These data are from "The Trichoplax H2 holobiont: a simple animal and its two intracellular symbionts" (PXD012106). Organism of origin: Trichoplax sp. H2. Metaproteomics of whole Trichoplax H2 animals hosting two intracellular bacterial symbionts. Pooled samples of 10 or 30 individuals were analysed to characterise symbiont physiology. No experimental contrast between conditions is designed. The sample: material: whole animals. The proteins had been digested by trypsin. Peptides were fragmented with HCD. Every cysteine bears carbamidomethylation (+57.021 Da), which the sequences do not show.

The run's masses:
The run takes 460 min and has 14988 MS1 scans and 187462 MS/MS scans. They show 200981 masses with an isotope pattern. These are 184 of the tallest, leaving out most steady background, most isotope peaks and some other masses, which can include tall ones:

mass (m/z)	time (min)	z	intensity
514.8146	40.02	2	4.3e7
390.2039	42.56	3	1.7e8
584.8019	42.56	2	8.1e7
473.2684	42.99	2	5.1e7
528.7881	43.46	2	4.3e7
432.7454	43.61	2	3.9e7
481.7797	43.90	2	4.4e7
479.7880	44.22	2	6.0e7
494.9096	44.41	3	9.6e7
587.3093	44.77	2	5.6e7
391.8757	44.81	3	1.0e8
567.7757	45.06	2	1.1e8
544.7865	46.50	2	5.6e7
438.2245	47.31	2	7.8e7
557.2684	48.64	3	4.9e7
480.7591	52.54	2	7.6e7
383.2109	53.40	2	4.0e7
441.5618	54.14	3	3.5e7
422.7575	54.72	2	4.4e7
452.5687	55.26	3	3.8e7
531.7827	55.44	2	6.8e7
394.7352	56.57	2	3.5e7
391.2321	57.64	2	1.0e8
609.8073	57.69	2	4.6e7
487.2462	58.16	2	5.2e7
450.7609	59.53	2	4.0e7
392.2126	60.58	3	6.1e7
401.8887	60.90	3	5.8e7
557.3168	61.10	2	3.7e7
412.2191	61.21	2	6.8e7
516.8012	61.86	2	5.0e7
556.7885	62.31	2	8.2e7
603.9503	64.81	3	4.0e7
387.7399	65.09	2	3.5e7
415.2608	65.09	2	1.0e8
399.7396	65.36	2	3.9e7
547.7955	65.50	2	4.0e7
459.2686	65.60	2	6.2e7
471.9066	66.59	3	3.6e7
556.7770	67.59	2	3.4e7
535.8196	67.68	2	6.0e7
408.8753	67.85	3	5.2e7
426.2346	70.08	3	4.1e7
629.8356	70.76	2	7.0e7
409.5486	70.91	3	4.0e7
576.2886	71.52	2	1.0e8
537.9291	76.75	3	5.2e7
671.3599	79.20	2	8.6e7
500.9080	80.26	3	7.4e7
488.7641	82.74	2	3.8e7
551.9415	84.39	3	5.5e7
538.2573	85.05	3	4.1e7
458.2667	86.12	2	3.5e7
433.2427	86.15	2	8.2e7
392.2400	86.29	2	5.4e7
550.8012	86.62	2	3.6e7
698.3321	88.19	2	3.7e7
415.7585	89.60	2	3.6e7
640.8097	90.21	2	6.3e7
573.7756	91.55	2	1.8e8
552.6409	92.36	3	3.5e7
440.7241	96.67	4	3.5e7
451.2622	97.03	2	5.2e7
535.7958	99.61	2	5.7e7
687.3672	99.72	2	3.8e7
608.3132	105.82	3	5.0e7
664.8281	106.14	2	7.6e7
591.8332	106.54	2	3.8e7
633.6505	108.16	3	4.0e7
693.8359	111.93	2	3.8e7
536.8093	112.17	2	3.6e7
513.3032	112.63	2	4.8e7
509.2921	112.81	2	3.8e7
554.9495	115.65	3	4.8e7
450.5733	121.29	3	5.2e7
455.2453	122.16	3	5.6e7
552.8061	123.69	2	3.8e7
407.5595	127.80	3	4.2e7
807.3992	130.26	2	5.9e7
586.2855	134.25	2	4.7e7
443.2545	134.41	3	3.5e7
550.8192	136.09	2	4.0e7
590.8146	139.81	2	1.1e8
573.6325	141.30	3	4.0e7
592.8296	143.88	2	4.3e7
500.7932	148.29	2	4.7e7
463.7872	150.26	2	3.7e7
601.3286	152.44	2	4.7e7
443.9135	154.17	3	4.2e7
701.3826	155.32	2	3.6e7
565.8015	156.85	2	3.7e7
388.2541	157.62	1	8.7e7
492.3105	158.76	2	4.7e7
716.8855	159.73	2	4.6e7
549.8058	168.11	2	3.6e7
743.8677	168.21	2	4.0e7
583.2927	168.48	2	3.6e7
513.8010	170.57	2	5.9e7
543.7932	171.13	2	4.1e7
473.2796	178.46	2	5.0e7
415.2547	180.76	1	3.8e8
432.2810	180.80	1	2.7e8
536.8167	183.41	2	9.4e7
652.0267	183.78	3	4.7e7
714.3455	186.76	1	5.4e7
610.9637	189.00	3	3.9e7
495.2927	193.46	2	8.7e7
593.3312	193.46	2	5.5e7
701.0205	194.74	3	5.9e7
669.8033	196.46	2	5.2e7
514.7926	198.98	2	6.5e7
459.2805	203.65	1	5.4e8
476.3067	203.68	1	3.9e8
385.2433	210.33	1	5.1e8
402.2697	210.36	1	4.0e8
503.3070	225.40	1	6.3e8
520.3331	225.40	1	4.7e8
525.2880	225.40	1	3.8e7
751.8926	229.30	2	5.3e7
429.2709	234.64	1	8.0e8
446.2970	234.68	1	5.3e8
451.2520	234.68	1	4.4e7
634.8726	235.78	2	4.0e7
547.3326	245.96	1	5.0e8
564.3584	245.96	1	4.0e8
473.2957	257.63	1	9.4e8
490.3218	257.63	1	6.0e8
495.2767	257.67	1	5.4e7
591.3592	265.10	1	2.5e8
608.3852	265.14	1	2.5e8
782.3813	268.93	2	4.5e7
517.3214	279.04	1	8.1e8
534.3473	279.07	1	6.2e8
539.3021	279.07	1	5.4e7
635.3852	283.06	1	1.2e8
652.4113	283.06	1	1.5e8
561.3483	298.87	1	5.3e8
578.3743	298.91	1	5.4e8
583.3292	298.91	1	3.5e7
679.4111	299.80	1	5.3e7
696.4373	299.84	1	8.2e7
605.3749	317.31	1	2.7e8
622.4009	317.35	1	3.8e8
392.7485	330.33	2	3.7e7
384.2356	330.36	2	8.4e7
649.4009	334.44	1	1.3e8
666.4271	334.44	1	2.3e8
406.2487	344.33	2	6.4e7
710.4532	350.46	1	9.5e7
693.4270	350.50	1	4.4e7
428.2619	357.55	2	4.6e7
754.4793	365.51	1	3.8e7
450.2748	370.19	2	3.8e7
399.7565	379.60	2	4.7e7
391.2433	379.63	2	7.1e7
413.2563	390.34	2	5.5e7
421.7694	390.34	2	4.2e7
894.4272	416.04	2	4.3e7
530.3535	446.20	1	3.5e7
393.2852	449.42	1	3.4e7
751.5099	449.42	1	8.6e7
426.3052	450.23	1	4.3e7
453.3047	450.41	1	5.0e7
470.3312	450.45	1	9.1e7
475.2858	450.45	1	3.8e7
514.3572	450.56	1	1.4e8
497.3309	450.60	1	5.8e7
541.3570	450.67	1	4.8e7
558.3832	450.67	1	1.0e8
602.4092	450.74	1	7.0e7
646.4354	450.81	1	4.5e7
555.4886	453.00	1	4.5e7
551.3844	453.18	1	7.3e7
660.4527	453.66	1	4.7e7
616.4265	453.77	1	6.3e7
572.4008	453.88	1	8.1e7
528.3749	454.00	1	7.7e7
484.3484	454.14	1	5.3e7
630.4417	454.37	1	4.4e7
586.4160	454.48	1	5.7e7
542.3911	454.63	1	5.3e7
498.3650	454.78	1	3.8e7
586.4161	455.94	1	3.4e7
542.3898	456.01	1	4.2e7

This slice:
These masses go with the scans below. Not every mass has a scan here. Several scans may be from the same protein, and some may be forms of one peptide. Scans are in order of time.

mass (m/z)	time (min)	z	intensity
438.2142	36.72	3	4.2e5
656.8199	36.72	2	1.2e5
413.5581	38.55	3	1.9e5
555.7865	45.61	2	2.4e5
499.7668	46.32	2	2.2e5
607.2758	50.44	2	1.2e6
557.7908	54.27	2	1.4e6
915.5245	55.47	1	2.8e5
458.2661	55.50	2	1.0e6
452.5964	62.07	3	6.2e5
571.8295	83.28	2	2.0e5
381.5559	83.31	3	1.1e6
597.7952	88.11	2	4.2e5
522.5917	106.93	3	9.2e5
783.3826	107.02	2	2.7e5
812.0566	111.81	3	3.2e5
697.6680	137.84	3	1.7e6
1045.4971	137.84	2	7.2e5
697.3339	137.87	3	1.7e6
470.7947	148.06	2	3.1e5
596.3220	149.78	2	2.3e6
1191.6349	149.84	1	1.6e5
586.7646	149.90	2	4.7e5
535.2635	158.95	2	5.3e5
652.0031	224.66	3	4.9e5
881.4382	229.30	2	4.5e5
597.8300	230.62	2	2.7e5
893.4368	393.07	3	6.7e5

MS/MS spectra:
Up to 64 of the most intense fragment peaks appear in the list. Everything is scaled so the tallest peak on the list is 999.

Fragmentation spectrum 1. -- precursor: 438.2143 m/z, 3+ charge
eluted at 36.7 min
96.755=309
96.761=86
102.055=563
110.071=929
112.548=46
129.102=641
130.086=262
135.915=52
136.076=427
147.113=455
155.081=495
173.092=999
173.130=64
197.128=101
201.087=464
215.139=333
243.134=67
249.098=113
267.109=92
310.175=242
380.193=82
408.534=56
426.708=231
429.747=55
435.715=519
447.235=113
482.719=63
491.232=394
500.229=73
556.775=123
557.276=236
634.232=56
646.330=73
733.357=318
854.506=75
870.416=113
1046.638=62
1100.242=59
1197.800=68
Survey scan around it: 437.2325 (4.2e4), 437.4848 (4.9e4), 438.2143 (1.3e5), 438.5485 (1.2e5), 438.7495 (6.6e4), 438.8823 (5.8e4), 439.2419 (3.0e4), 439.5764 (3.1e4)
Leading candidate: AEIEHSAQHYK [0.99]
Assigned peaks:
- E immonium, 102.055
- H immonium, 110.071
- y1-H2O, 129.102
- y1-NH3, 130.086
- Y immonium, 136.076
- y1, 147.113
- a2, 173.092
- b2, 201.087
- internal EI-CO, 215.139
- internal EI, 243.134
- internal EH-H2O, 249.098
- internal EH, 267.109
- y2, 310.175
- internal IEH, 380.193
- y7-H2O++, 426.708
- y7++, 435.715
- y3, 447.235
- y8-H2O++, 491.232
- y8++, 500.229
- y9++, 556.775
- y5, 646.330
- y6, 733.357
- y7, 870.416

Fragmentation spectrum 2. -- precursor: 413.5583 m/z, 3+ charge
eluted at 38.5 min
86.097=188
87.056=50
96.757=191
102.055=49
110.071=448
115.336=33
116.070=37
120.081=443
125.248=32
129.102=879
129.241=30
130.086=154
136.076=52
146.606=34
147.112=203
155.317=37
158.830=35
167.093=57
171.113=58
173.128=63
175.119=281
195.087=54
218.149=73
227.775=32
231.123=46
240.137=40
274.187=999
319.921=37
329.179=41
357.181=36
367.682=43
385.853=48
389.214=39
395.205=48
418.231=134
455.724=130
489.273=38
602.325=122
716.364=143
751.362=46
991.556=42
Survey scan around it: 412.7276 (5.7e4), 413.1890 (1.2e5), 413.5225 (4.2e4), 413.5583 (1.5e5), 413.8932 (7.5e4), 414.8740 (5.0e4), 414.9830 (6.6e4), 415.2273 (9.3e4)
Leading candidate: KSLGHNNVDVR [0.99]
Assigned peaks:
- L/I immonium, 86.097
- N immonium, 87.056
- H immonium, 110.071
- internal GH-CO, 167.093
- internal LG, 171.113
- y1, 175.119
- internal GH, 195.087
- y2, 274.187
- b7-NH3++, 367.682
- y3, 389.214
- internal SLGH, 395.205
- y8++, 455.724
- y5, 602.325
- y6, 716.364

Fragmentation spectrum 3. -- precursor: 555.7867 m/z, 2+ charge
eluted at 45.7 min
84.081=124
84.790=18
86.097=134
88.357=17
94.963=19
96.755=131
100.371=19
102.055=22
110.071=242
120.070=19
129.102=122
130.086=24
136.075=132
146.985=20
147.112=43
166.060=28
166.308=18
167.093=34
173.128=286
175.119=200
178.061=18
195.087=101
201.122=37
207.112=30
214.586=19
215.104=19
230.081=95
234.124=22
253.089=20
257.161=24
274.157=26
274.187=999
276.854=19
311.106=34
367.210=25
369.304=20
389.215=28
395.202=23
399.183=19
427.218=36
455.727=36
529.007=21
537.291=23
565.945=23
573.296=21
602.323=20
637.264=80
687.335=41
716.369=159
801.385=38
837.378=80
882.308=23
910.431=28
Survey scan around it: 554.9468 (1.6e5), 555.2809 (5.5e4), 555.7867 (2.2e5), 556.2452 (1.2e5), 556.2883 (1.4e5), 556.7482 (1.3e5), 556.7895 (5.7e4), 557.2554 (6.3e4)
Compared with scan 2, this peptide measures about 128.09 Da lighter. Shared peaks include that scan's y1, y2, y3, y5, y6 and y8++.
Leading candidate: SLGHNNVDVR [0.99]
Assigned peaks:
- L/I immonium, 86.097
- H immonium, 110.071
- internal GH-CO, 167.093
- a2, 173.128
- y1, 175.119
- internal GH, 195.087
- b2, 201.122
- internal VD, 215.104
- y2-NH3, 257.161
- y2, 274.187
- a4, 367.210
- y3, 389.215
- b4, 395.202
- y7++, 427.218
- y8++, 455.727
- y5, 602.323
- y6, 716.369
- b8, 837.378

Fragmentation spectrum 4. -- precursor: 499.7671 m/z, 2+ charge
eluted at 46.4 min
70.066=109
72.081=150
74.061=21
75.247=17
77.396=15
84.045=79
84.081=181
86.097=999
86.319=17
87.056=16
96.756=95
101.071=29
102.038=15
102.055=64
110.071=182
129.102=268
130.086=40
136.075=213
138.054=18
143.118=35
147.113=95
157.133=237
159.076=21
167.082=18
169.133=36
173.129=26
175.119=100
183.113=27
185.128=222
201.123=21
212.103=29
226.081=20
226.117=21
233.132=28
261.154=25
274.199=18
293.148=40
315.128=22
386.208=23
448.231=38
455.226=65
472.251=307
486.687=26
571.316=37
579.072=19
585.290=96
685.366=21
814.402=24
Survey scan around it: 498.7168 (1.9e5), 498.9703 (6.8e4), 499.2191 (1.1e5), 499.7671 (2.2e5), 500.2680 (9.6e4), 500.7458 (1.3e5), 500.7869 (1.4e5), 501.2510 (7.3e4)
Leading candidate: IAENVPNNK [0.99]
Assigned peaks:
- P immonium, 70.066
- V immonium, 72.081
- E-H2O immonium, 84.045
- K-NH3 immonium, 84.081
- L/I immonium, 86.097
- N immonium, 87.056
- E immonium, 102.055
- y1-H2O, 129.102
- y1-NH3, 130.086
- y1, 147.113
- a2, 157.133
- b2, 185.128
- internal PN, 212.103
- y2, 261.154
- internal AEN, 315.128
- y4-NH3, 455.226
- y4, 472.251
- y5, 571.316
- y6, 685.366
- y7, 814.402

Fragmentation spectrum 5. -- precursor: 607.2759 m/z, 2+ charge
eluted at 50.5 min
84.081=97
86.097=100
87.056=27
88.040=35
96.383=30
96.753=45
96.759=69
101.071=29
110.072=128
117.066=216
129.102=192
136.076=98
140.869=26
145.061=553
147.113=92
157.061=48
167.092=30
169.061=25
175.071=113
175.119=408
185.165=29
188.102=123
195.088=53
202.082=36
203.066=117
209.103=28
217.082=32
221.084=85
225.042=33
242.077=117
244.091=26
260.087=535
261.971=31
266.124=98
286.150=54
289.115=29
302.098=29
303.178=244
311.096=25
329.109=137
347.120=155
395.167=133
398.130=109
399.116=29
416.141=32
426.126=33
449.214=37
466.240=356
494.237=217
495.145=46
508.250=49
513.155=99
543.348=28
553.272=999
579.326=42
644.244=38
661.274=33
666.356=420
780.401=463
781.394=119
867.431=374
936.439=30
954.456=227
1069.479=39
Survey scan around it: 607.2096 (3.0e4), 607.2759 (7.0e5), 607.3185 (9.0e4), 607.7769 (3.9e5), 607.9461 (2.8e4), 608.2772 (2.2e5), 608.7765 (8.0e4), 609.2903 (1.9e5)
Leading candidate: SGDSSNLSYQR [0.99]
Assigned peaks:
- L/I immonium, 86.097
- N immonium, 87.056
- D immonium, 88.040
- Q immonium, 101.071
- a2, 117.066
- Y immonium, 136.076
- b2, 145.061
- internal SS-H2O, 157.061
- internal SS, 175.071
- y1, 175.119
- internal SN, 202.082
- internal DS, 203.066
- b3-H2O, 242.077
- b3, 260.087
- y2-NH3, 286.150
- internal SSN, 289.115
- y2, 303.178
- b4-H2O, 329.109
- b4, 347.120
- b5-H2O, 416.141
- y3-NH3, 449.214
- y3, 466.240
- y4, 553.272
- b7, 661.274
- y5, 666.356
- y6, 780.401
- y7, 867.431
- y8, 954.456

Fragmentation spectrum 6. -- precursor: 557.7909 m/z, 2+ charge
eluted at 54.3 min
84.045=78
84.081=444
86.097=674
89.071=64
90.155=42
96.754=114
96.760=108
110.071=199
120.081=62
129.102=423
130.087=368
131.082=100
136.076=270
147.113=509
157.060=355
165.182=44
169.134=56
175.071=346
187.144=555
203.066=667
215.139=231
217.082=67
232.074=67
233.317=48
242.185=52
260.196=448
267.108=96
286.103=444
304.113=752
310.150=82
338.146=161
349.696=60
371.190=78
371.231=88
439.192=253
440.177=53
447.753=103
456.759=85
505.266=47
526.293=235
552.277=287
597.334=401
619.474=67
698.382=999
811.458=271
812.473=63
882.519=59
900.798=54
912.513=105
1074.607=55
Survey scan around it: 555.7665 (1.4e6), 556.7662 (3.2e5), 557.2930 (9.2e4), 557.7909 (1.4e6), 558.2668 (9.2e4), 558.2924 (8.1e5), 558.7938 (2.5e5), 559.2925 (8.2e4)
Leading candidate: SDTLTAHEIK [0.99]
Assigned peaks:
- E-H2O immonium, 84.045
- K-NH3 immonium, 84.081
- L/I immonium, 86.097
- H immonium, 110.071
- y1-H2O, 129.102
- y1-NH3, 130.087
- y1, 147.113
- a2, 175.071
- internal TL-CO, 187.144
- b2, 203.066
- internal TL, 215.139
- internal DT, 217.082
- y2-H2O, 242.185
- y2, 260.196
- internal HE, 267.108
- b3-H2O, 286.103
- b3, 304.113
- internal TAH, 310.150
- internal AHE, 338.146
- y6++, 349.696
- y3-H2O, 371.231
- internal TAHE, 439.192
- y8-H2O++, 447.753
- y8++, 456.759
- y9-H2O++, 505.266
- y4, 526.293
- y5, 597.334
- y6, 698.382
- y7, 811.458
- y8, 912.513

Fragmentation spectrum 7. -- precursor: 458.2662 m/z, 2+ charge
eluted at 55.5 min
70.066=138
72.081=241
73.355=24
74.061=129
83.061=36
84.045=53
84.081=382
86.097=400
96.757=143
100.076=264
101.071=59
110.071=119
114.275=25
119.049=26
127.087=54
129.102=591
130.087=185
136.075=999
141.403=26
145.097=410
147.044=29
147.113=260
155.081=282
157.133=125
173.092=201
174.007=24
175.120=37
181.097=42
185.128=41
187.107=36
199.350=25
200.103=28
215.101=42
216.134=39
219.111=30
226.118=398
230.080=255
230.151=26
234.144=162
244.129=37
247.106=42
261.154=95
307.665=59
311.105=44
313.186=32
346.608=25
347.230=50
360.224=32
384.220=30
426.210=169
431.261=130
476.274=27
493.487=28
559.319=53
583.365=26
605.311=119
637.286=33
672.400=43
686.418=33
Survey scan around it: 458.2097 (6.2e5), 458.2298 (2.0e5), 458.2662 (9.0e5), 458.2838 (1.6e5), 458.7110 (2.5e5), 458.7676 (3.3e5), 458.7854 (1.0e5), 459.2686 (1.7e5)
Leading candidate: ATALQAVNK [0.99]
Assigned peaks:
- V immonium, 72.081
- T immonium, 74.061
- Q-NH3 immonium, 84.045
- K-NH3 immonium, 84.081
- L/I immonium, 86.097
- Q immonium, 101.071
- y1-H2O, 129.102
- y1-NH3, 130.087
- a2, 145.097
- y1, 147.113
- b2-H2O, 155.081
- b2, 173.092
- y4++, 216.134
- b3-H2O, 226.118
- b3, 244.129
- y2, 261.154
- internal ALQ, 313.186
- y3, 360.224
- y4, 431.261
- y5, 559.319
- y6, 672.400

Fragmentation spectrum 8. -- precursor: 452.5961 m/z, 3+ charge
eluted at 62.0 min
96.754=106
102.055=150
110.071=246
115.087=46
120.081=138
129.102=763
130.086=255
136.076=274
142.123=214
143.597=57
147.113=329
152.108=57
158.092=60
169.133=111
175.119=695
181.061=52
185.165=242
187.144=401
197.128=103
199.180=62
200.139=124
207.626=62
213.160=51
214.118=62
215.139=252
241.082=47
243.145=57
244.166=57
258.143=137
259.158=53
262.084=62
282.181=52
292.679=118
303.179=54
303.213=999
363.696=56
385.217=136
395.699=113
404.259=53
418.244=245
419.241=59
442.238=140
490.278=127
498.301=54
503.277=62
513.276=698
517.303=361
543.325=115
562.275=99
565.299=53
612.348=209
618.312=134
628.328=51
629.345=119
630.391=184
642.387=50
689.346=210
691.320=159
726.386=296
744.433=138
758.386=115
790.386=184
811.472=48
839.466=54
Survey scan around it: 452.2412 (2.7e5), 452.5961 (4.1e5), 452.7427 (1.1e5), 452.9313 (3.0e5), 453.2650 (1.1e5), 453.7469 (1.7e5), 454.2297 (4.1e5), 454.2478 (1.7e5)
Leading candidate: GREVAVNLVDKR [0.99]
Assigned peaks:
- E immonium, 102.055
- y2-NH3++, 143.597
- y2++, 152.108
- y1-NH3, 158.092
- y1, 175.119
- internal LV-CO, 185.165
- internal LV, 213.160
- internal VN, 214.118
- y4++, 259.158
- y2, 303.213
- b7++, 363.696
- internal REV, 385.217
- y3, 418.244
- b4, 442.238
- y9-H2O++, 498.301
- b5, 513.276
- y4, 517.303
- b6, 612.348
- y5, 630.391
- b7, 726.386
- y6, 744.433
- a8, 811.472
- b8, 839.466

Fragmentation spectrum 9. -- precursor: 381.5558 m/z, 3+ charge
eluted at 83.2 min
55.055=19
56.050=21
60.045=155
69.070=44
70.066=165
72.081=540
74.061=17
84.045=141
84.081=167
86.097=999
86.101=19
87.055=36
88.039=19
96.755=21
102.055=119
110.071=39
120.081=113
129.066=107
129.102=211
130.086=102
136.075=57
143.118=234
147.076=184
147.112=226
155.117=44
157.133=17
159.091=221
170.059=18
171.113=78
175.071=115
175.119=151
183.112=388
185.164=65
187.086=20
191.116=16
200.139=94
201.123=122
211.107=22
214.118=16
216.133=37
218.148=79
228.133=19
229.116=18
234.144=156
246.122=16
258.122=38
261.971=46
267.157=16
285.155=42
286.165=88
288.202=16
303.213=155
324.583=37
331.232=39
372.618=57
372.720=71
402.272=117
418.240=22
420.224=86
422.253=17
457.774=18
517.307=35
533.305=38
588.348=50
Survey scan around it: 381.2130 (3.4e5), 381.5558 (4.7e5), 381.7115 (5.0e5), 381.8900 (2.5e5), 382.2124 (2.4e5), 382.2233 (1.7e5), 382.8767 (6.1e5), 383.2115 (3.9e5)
Relative to scan 8, this peptide measures about 213.12 Da lighter. The peaks in common include that scan's y1, y2, y3 and y4. Moved by the same mass: that scan's b4 to 229.116 (b2 here).
Leading candidate: EVAVNLVDKR [0.99]
Assigned peaks:
- V immonium, 72.081
- E-H2O immonium, 84.045
- K-NH3 immonium, 84.081
- L/I immonium, 86.097
- N immonium, 87.055
- D immonium, 88.039
- a1, 102.055
- y1, 175.119
- a2, 201.123
- b2-H2O, 211.107
- b2, 229.116
- internal AVN, 285.155
- y2, 303.213
- y6++, 372.720
- y3, 418.240
- y7++, 422.253
- y8++, 457.774
- y4, 517.307

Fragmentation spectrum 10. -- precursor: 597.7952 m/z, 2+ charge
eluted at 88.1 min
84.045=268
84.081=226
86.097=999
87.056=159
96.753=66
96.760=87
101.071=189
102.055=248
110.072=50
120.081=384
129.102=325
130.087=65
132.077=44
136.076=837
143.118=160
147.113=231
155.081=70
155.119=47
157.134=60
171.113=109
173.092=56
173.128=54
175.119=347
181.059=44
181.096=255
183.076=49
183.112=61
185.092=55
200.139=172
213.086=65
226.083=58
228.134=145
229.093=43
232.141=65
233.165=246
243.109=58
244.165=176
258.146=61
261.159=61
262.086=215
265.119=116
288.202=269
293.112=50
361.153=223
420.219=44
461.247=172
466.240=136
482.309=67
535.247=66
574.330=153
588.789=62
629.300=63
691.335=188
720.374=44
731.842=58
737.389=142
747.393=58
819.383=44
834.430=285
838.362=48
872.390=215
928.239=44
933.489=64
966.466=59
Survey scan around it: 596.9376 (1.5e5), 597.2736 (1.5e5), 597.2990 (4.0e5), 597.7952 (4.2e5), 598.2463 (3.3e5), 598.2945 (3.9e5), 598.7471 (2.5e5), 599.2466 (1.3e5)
Leading candidate: M[+15.9949]NVSSTVGDLR [0.55]
Assigned peaks:
- L/I immonium, 86.097
- N immonium, 87.056
- y1, 175.119
- internal TVG, 258.146
- b2, 262.086
- y2, 288.202
- b3, 361.153
- precursor-H2O++, 588.789
- y7, 747.393
- y8, 834.430
- y9, 933.489

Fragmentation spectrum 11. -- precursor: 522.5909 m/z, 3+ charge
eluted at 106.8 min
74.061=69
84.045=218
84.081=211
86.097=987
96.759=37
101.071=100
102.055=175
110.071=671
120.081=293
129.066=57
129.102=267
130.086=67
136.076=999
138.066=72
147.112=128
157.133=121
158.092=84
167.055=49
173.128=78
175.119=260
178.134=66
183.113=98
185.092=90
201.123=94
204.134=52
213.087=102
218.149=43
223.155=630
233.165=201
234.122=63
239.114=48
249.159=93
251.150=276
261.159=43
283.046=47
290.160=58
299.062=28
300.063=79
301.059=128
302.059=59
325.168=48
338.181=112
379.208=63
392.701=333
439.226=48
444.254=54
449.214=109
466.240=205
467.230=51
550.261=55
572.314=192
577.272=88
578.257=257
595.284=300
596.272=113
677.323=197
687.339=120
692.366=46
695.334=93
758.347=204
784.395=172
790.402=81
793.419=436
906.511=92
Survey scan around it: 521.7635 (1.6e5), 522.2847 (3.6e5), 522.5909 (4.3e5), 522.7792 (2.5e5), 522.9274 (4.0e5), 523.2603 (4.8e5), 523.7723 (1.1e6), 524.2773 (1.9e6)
Leading candidate: EVTHEVLYEQYR [0.99]
Assigned peaks:
- T immonium, 74.061
- E-H2O immonium, 84.045
- L/I immonium, 86.097
- Q immonium, 101.071
- a1, 102.055
- H immonium, 110.071
- Y immonium, 136.076
- y1-NH3, 158.092
- y1, 175.119
- a2, 201.123
- internal TH, 239.114
- y2, 338.181
- a4, 439.226
- b4-H2O, 449.214
- y3, 466.240
- b4, 467.230
- y4-H2O, 577.272
- b5-H2O, 578.257
- y4, 595.284
- b5, 596.272
- b6-H2O, 677.323
- b6, 695.334
- y5, 758.347
- b7-H2O, 790.402

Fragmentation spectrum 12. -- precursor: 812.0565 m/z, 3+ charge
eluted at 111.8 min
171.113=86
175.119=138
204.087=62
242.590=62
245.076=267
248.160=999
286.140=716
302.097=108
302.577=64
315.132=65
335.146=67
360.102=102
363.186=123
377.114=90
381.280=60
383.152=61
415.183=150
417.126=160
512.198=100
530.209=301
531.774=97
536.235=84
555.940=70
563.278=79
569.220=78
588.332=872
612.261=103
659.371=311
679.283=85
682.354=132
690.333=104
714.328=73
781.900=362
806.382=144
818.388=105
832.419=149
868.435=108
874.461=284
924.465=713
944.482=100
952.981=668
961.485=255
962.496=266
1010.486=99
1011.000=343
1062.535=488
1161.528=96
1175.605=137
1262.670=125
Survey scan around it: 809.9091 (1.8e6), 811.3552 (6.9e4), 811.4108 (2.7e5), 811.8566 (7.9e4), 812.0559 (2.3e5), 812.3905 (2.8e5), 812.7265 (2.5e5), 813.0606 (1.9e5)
Leading candidate: LGDEDGPSTGAATSLTSSQAPKDTK [0.99]
Assigned peaks:
- b2, 171.113
- internal DE, 245.076
- y2, 248.160
- b3, 286.140
- internal GDE, 302.097
- internal DED, 360.102
- y3, 363.186
- b4, 415.183
- internal GDED, 417.126
- b5-H2O, 512.198
- b5, 530.209
- y10++, 531.774
- b6-H2O, 569.220
- y5, 588.332
- y6, 659.371
- y13++, 682.354
- y16++, 781.900
- precursor-NH3+++, 806.382
- y17++, 832.419
- y8, 874.461
- y19++, 924.465
- y9-NH3, 944.482
- y20++, 952.981
- y9, 961.485
- y9 M+1, 962.496
- y21++, 1010.486
- y10, 1062.535
- y11, 1175.605
- y12, 1262.670

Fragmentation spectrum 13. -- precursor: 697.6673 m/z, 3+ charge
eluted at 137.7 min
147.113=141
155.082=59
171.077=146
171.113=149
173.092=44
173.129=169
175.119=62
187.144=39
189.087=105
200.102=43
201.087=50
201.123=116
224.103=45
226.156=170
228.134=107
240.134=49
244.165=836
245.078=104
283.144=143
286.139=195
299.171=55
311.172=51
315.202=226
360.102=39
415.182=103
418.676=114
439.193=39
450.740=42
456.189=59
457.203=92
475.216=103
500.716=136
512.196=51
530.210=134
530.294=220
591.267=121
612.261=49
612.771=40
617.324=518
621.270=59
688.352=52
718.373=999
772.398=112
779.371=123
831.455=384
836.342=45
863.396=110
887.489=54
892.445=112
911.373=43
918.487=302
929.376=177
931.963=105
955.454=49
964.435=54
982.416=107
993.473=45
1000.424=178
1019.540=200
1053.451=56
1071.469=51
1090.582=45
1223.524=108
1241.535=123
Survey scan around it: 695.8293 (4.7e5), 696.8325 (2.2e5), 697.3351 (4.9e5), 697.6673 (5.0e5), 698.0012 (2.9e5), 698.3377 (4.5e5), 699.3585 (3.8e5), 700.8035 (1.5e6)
Leading candidate: LGDEDGPSTGAATSLTSSQAPK isolated at M+1 [0.99]
Assigned peaks:
- y1, 147.113
- internal GP, 155.082
- internal ST-H2O, 171.077
- b2, 171.113
- internal AT, 173.092
- internal SL-CO, 173.129
- internal ST, 189.087
- internal QA, 200.102
- internal SL, 201.123
- y2-H2O, 226.156
- y2, 244.165
- internal DE, 245.078
- b3, 286.139
- y3, 315.202
- internal DED, 360.102
- b4, 415.182
- y9-H2O++, 450.740
- b5-H2O, 512.196
- b5, 530.210
- y5, 530.294
- y6, 617.324
- y7, 718.373
- y8, 831.455
- b10-H2O, 911.373
- y9, 918.487
- b10, 929.376
- b11-H2O, 982.416
- b11, 1000.424
- y10, 1019.540
- b12-H2O, 1053.451
- b12, 1071.469
- y11, 1090.582
- b14-H2O, 1241.535

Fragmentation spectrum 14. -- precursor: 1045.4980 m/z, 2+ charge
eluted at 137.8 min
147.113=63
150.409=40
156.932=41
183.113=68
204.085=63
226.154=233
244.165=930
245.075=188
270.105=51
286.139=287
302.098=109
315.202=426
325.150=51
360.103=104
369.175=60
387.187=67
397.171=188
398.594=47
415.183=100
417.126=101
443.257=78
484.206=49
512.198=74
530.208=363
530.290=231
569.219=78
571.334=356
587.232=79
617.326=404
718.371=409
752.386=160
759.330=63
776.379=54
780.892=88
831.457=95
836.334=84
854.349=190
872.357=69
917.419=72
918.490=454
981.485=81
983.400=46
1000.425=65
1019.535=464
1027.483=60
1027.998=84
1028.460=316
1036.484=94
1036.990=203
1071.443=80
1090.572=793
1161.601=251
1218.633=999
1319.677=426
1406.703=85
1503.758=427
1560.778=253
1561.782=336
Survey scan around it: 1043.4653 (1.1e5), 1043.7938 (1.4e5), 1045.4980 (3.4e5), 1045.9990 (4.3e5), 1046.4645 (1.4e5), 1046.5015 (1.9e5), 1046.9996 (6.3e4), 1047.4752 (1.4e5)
Relative to scan 12, the neutral mass is about 344.17 Da lighter. Shared peaks include scan 12's b3, b4 and b5. Moved by the same mass: scan 12's y5 to 244.165 (y2 here), y6 to 315.202 (y3 here), y8 to 530.290 (y5 here), y9 to 617.326 (y6 here), y10 to 718.371 (y7 here).
Leading candidate: LGDEDGPSTGAATSLTSSQAPK [0.99]
Assigned peaks:
- y1, 147.113
- y2-H2O, 226.154
- y2, 244.165
- internal DE, 245.075
- b3, 286.139
- internal GDE, 302.098
- y3, 315.202
- internal DED, 360.103
- a4, 387.187
- b4-H2O, 397.171
- b4, 415.183
- internal GDED, 417.126
- y4, 443.257
- b5-H2O, 512.198
- b5, 530.208
- y5, 530.290
- b6-H2O, 569.219
- b6, 587.232
- y6, 617.326
- y7, 718.371
- y16++, 752.386
- y17++, 780.892
- y8, 831.457
- b9-H2O, 854.349
- b9, 872.357
- y9, 918.490
- b11, 1000.425
- y10, 1019.535
- precursor-H2O++, 1036.484
- precursor-NH3++, 1036.990
- b12, 1071.443
- y11, 1090.572
- y12, 1161.601
- y13, 1218.633
- y14, 1319.677
- y15, 1406.703
- y16, 1503.758
- y17, 1560.778
- y17 M+1, 1561.782

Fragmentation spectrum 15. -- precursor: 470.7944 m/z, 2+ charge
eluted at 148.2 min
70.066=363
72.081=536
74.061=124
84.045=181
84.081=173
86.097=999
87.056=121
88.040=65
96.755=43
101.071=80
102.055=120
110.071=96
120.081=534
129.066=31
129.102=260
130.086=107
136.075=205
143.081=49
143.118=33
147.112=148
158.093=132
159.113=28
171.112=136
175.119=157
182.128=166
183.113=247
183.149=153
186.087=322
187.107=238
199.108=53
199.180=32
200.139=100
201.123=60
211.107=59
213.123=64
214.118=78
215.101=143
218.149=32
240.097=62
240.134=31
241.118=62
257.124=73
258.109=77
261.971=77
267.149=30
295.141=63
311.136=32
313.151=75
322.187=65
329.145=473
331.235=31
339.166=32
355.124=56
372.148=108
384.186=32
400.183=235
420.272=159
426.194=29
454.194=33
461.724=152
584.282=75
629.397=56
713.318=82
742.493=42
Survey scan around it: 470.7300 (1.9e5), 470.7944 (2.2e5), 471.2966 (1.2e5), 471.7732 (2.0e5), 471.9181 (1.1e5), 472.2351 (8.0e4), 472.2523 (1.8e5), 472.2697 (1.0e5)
Leading candidate: TPINALLAK [0.99]
Assigned peaks:
- P immonium, 70.066
- a1, 74.061
- K-NH3 immonium, 84.081
- L/I immonium, 86.097
- N immonium, 87.056
- y1-H2O, 129.102
- y1-NH3, 130.086
- y1, 147.112
- a2, 171.112
- b2, 199.108
- y2-H2O, 200.139
- y2-NH3, 201.123
- y2, 218.149
- y3, 331.235
- y8++, 420.272
- y6, 629.397
- y7, 742.493

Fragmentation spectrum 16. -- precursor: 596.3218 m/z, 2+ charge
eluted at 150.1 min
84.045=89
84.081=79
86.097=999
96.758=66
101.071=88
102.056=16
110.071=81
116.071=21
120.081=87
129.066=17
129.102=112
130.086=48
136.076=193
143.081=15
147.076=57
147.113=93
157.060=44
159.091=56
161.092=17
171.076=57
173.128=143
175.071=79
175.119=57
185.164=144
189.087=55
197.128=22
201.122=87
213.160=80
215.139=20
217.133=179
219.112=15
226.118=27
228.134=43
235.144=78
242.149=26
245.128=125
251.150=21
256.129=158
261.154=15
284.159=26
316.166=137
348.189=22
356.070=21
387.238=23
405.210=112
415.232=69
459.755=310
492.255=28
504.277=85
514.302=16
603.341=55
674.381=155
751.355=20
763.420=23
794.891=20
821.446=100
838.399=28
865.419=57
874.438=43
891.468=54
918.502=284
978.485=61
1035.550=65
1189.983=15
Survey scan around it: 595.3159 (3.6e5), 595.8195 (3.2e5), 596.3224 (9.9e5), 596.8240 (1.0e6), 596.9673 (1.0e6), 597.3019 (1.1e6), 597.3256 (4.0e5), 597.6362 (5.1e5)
Leading candidate: SSVPFAVVGSNK [0.99]
Assigned peaks:
- K-NH3 immonium, 84.081
- F immonium, 120.081
- y1-H2O, 129.102
- y1-NH3, 130.086
- a2, 147.076
- y1, 147.113
- b2-H2O, 157.060
- b2, 175.071
- b3-H2O, 256.129
- y2, 261.154
- internal SVP, 284.159
- internal PFA, 316.166
- y3, 348.189
- y4, 405.210
- internal VPFA, 415.232
- y9++, 459.755
- y5, 504.277
- internal PFAVV, 514.302
- y6, 603.341
- y7, 674.381
- y8, 821.446
- y9, 918.502

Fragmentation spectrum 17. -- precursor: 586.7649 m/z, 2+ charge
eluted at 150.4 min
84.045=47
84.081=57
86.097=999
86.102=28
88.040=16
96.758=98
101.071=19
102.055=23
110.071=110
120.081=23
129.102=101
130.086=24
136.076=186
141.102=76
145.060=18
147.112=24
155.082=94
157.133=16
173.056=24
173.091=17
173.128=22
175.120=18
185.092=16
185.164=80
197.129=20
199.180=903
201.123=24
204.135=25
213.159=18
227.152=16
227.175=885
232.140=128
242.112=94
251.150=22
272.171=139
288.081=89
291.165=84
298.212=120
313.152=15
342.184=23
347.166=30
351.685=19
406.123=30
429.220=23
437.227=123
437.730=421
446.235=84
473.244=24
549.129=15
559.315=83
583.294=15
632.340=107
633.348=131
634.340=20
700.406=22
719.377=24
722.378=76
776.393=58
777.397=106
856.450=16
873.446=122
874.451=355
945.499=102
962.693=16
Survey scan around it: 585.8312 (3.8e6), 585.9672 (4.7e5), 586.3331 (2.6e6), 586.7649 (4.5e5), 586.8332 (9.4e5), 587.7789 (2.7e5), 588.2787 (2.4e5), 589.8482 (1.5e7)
Leading candidate: no peptide assigned
Several fragments fit a peptide of similar m/z: ILAPGSPMISGK/2 at m/z 585.83, with y1 147.112, y2 204.135, b2 227.175, y3 291.165, b3 298.212, y6 632.340, y7 719.377, y8 776.393, y9 873.446

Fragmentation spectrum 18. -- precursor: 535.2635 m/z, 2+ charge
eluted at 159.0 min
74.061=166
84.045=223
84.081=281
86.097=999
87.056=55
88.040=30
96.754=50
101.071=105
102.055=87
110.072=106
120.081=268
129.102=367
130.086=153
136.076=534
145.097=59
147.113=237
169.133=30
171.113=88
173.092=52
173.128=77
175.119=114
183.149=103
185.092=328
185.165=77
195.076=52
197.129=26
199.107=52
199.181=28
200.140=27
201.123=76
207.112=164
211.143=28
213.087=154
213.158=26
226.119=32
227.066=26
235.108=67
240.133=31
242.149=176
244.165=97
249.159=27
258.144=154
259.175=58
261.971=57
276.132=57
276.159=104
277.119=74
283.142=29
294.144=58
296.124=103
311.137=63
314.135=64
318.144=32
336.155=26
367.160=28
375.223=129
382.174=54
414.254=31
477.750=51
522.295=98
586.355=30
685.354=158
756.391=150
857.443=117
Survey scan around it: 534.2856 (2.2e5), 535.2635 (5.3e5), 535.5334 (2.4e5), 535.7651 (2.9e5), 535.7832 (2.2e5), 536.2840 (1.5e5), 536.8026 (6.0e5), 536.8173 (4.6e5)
Leading candidate: SVMTEFVEK [0.99]
Assigned peaks:
- T immonium, 74.061
- E-H2O immonium, 84.045
- K-NH3 immonium, 84.081
- E immonium, 102.055
- F immonium, 120.081
- y1-H2O, 129.102
- y1-NH3, 130.086
- y1, 147.113
- y2-H2O, 258.144
- y2, 276.159
- b3, 318.144
- y3, 375.223
- y4, 522.295

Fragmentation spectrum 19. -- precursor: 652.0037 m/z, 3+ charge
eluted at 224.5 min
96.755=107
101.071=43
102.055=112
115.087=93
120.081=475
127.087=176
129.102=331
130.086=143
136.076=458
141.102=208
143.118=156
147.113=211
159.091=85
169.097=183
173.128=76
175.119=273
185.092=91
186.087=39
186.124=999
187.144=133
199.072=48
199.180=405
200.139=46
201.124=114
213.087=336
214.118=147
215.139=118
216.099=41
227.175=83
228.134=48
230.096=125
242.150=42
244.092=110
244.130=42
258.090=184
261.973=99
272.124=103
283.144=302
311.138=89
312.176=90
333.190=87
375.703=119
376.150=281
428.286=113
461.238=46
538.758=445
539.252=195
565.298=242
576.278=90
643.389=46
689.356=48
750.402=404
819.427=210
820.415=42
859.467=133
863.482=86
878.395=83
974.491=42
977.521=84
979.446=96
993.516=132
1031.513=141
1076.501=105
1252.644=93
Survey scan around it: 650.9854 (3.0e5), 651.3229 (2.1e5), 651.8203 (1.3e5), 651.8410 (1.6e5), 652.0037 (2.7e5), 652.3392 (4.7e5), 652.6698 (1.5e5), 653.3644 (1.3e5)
Leading candidate: NVPDYIGFANLPNQVHR [0.90]
Assigned peaks:
- Q immonium, 101.071
- F immonium, 120.081
- Y immonium, 136.076
- y1, 175.119
- a2, 186.124
- b2, 214.118
- y2, 312.176
- y6++, 375.703
- internal PDY, 376.150
- y6, 750.402
- y7, 863.482
- y8, 977.521
- y11, 1252.644

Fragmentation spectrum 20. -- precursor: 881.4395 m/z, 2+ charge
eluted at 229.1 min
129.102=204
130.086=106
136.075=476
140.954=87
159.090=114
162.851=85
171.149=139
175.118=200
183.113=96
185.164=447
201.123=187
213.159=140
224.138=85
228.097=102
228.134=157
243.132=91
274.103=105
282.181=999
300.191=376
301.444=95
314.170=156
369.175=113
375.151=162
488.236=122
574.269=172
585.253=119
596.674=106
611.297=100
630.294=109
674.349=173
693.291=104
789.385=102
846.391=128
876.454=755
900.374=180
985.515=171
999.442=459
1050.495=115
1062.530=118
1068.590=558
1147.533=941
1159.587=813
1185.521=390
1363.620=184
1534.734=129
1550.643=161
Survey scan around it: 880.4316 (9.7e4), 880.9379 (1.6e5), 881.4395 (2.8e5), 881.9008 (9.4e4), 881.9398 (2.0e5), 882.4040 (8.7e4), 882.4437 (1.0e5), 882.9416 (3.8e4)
Leading candidate: LSVVDTPGFGDALNNDK [0.99]
Assigned peaks:
- y1-H2O, 129.102
- y1-NH3, 130.086
- b2-H2O, 183.113
- b2, 201.123
- b3-H2O, 282.181
- b3, 300.191
- internal VVD, 314.170
- y9-H2O++, 488.236
- y11++, 574.269
- y6, 674.349
- y7, 789.385
- y8, 846.391
- y10, 1050.495
- y11, 1147.533
- y13, 1363.620

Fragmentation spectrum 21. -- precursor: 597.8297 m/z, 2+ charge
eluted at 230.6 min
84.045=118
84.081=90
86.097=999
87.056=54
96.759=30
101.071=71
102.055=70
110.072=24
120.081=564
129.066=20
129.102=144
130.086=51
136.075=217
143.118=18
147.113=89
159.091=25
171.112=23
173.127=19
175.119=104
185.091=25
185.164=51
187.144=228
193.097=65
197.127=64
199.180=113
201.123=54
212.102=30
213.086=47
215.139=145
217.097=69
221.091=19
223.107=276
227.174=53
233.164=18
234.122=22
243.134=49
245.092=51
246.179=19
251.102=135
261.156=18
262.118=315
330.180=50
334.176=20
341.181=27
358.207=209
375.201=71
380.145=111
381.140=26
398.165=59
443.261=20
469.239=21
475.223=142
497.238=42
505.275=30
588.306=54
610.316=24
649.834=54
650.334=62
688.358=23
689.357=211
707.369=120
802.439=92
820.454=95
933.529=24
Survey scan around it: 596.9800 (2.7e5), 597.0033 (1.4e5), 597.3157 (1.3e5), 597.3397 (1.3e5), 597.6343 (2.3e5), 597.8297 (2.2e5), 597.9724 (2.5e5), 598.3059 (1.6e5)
Leading candidate: FNLLTTFPNK [0.99]
Assigned peaks:
- K-NH3 immonium, 84.081
- L/I immonium, 86.097
- N immonium, 87.056
- F immonium, 120.081
- y1-H2O, 129.102
- y1-NH3, 130.086
- y1, 147.113
- internal LT-CO, 187.144
- internal LT-H2O, 197.127
- internal LL-CO, 199.180
- internal PN, 212.102
- internal LT, 215.139
- internal LL, 227.174
- a2, 234.122
- b2-NH3, 245.092
- y2, 261.156
- b2, 262.118
- y3-NH3, 341.181
- y3, 358.207
- b3, 375.201
- y4, 505.275
- y5-H2O, 588.306
- y6-H2O, 689.357
- y6, 707.369
- y7-H2O, 802.439
- y7, 820.454
- y8, 933.529

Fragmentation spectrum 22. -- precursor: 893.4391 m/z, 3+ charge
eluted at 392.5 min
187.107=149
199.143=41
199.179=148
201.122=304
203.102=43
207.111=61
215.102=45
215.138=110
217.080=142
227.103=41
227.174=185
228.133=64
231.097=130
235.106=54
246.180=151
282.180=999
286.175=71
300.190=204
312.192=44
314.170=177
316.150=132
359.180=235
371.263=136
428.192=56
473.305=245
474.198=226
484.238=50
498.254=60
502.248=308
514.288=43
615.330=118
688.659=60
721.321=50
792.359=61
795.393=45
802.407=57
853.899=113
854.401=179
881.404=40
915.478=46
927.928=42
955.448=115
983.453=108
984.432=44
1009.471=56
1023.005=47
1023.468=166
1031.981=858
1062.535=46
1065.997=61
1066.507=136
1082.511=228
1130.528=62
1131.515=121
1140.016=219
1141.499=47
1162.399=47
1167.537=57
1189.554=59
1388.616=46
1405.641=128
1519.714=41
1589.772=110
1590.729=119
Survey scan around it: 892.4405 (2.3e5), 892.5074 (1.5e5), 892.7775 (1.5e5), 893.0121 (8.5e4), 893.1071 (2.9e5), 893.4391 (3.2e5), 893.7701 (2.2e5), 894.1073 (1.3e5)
Leading candidate: LSVVDTPGFGDALNNDKCWDNIVK isolated at M+1 [0.99]
Assigned peaks:
- internal SV, 187.107
- internal VV, 199.143
- b2, 201.122
- internal VD, 215.102
- internal DT, 217.080
- internal LN, 228.133
- y2, 246.180
- b3-H2O, 282.180
- internal SVV, 286.175
- b3, 300.190
- internal VVD, 314.170
- internal VDT, 316.150
- y4, 473.305
- internal PGFGD, 474.198
- b5, 514.288
- b6, 615.330
- y13++, 795.393
- y15++, 881.404
- y17++, 983.453
- y18-NH3++, 1023.468
- y18++, 1031.981
- y8, 1062.535
- y19++, 1082.511
- y20-NH3++, 1131.515
- y20++, 1140.016
- y21++, 1189.554
- y11-NH3, 1388.616
- y11, 1405.641
- y13, 1589.772

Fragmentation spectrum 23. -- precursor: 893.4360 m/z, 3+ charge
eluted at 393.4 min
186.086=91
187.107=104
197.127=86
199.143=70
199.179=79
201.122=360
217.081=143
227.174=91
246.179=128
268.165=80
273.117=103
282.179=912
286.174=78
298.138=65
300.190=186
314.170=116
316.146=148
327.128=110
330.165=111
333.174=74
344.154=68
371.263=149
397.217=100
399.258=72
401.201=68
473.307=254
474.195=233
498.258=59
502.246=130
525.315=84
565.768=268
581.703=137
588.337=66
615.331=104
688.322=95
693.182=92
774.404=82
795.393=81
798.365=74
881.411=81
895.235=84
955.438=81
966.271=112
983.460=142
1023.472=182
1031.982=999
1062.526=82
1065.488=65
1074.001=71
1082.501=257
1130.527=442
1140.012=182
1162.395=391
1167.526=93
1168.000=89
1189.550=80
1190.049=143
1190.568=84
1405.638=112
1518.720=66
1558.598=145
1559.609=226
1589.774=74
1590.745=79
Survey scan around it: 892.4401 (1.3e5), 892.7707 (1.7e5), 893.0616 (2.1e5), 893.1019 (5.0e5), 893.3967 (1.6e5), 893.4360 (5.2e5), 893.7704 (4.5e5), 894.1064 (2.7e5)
Leading candidate: LSVVDTPGFGDALNNDKCWDNIVK isolated at M+1 [0.99]
Assigned peaks:
- internal SV, 187.107
- internal VV, 199.143
- b2, 201.122
- internal DT, 217.081
- y2, 246.179
- internal SVV-H2O, 268.165
- b3-H2O, 282.179
- internal SVV, 286.174
- internal VDT-H2O, 298.138
- b3, 300.190
- internal VVD, 314.170
- internal VDT, 316.146
- a4, 371.263
- b4, 399.258
- internal SVVD, 401.201
- y4, 473.307
- internal PGFGD, 474.195
- y5, 588.337
- b6, 615.331
- y6, 774.404
- y13++, 795.393
- y15++, 881.411
- y17++, 983.460
- y18-NH3++, 1023.472
- y18++, 1031.982
- y8, 1062.526
- y19-NH3++, 1074.001
- y19++, 1082.501
- y20++, 1140.012
- y21++, 1189.550
- y21++ M+1, 1190.049
- y11, 1405.638
- y12, 1518.720
- y13, 1589.774

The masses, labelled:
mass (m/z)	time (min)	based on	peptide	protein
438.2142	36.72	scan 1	AEIEHSAQHYK	Uncharacterized protein (B3S553)
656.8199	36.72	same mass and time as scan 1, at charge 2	AEIEHSAQHYK	Uncharacterized protein (B3S553)
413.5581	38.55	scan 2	KSLGHNNVDVR	Interferon-related developmental regulator N-terminal domain-containing protein (B3RWK9)
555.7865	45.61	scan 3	SLGHNNVDVR	Interferon-related developmental regulator N-terminal domain-containing protein (B3RWK9)
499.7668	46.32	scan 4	IAENVPNNK	UBR-type domain-containing protein (B3RV01)
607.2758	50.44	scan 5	SGDSSNLSYQR	Septin (B3S5G8)
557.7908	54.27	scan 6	SDTLTAHEIK	Septin (B3S5G8)
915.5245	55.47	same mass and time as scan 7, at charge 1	ATALQAVNK	Interferon-related developmental regulator N-terminal domain-containing protein (B3RWK9)
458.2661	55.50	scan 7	ATALQAVNK	Interferon-related developmental regulator N-terminal domain-containing protein (B3RWK9)
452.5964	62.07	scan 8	GREVAVNLVDKR	Uncharacterized protein (B3RL52)
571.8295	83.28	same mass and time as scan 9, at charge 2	EVAVNLVDKR	Uncharacterized protein (B3RL52)
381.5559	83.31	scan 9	EVAVNLVDKR	Uncharacterized protein (B3RL52)
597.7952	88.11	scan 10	M[+15.9949]NVSSTVGDLR (uncertain)	Uncharacterized protein (B3RL52), if the peptide is right
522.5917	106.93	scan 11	EVTHEVLYEQYR	Septin (B3S5G8)
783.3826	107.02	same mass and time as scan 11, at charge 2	EVTHEVLYEQYR	Septin (B3S5G8)
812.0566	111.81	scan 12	LGDEDGPSTGAATSLTSSQAPKDTK	Uncharacterized protein (B3RL52)
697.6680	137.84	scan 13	LGDEDGPSTGAATSLTSSQAPK isolated at M+1	Uncharacterized protein (B3RL52)
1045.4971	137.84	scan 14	LGDEDGPSTGAATSLTSSQAPK	Uncharacterized protein (B3RL52)
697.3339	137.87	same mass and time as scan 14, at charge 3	LGDEDGPSTGAATSLTSSQAPK	Uncharacterized protein (B3RL52)
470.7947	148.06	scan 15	TPINALLAK	UBR-type domain-containing protein (B3RV01)
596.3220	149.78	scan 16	SSVPFAVVGSNK	Septin (B3S5G8)
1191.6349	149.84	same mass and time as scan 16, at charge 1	SSVPFAVVGSNK	Septin (B3S5G8)
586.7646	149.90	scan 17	unlabelled	-
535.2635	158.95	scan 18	SVMTEFVEK	Interferon-related developmental regulator N-terminal domain-containing protein (B3RWK9)
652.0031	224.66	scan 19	NVPDYIGFANLPNQVHR	Septin (B3S5G8)
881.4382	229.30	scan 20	LSVVDTPGFGDALNNDK	Septin (B3S5G8)
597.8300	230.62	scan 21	FNLLTTFPNK	Uncharacterized protein (B3RL52)
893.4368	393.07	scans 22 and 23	LSVVDTPGFGDALNNDKCWDNIVK isolated at M+1	Septin (B3S5G8)

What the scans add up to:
- Scans 2, 3, 7 and 18: 4 peptides of Interferon-related developmental regulator N-terminal domain-containing protein (TRIADDRAFT_56786, B3RWK9, Trichoplax adhaerens). These scans cover residues 47-55, 60-68 and 206-216 of its 376 residues.
- Scans 4 and 15: 2 peptides of UBR-type domain-containing protein (TRIADDRAFT_24165, B3RV01, Trichoplax adhaerens). These scans cover residues 743-751 and 1649-1657 of its 2163 residues.
- Scans 5, 6, 11, 16, 19, 20, 22 and 23: 7 peptides of Septin (TRIADDRAFT_50746, B3S5G8, Trichoplax adhaerens). These scans cover residues 14-30, 98-121, 185-194, 234-245, 291-302 and 308-318 of its 377 residues.
- Scans 8, 9, 12, 13, 14 and 21: 5 peptides of Uncharacterized protein (TRIADDRAFT_63499, B3RL52, Trichoplax adhaerens). These scans cover residues 165-189, 239-250 and 393-402 of its 426 residues. Scan 10 may belong here too.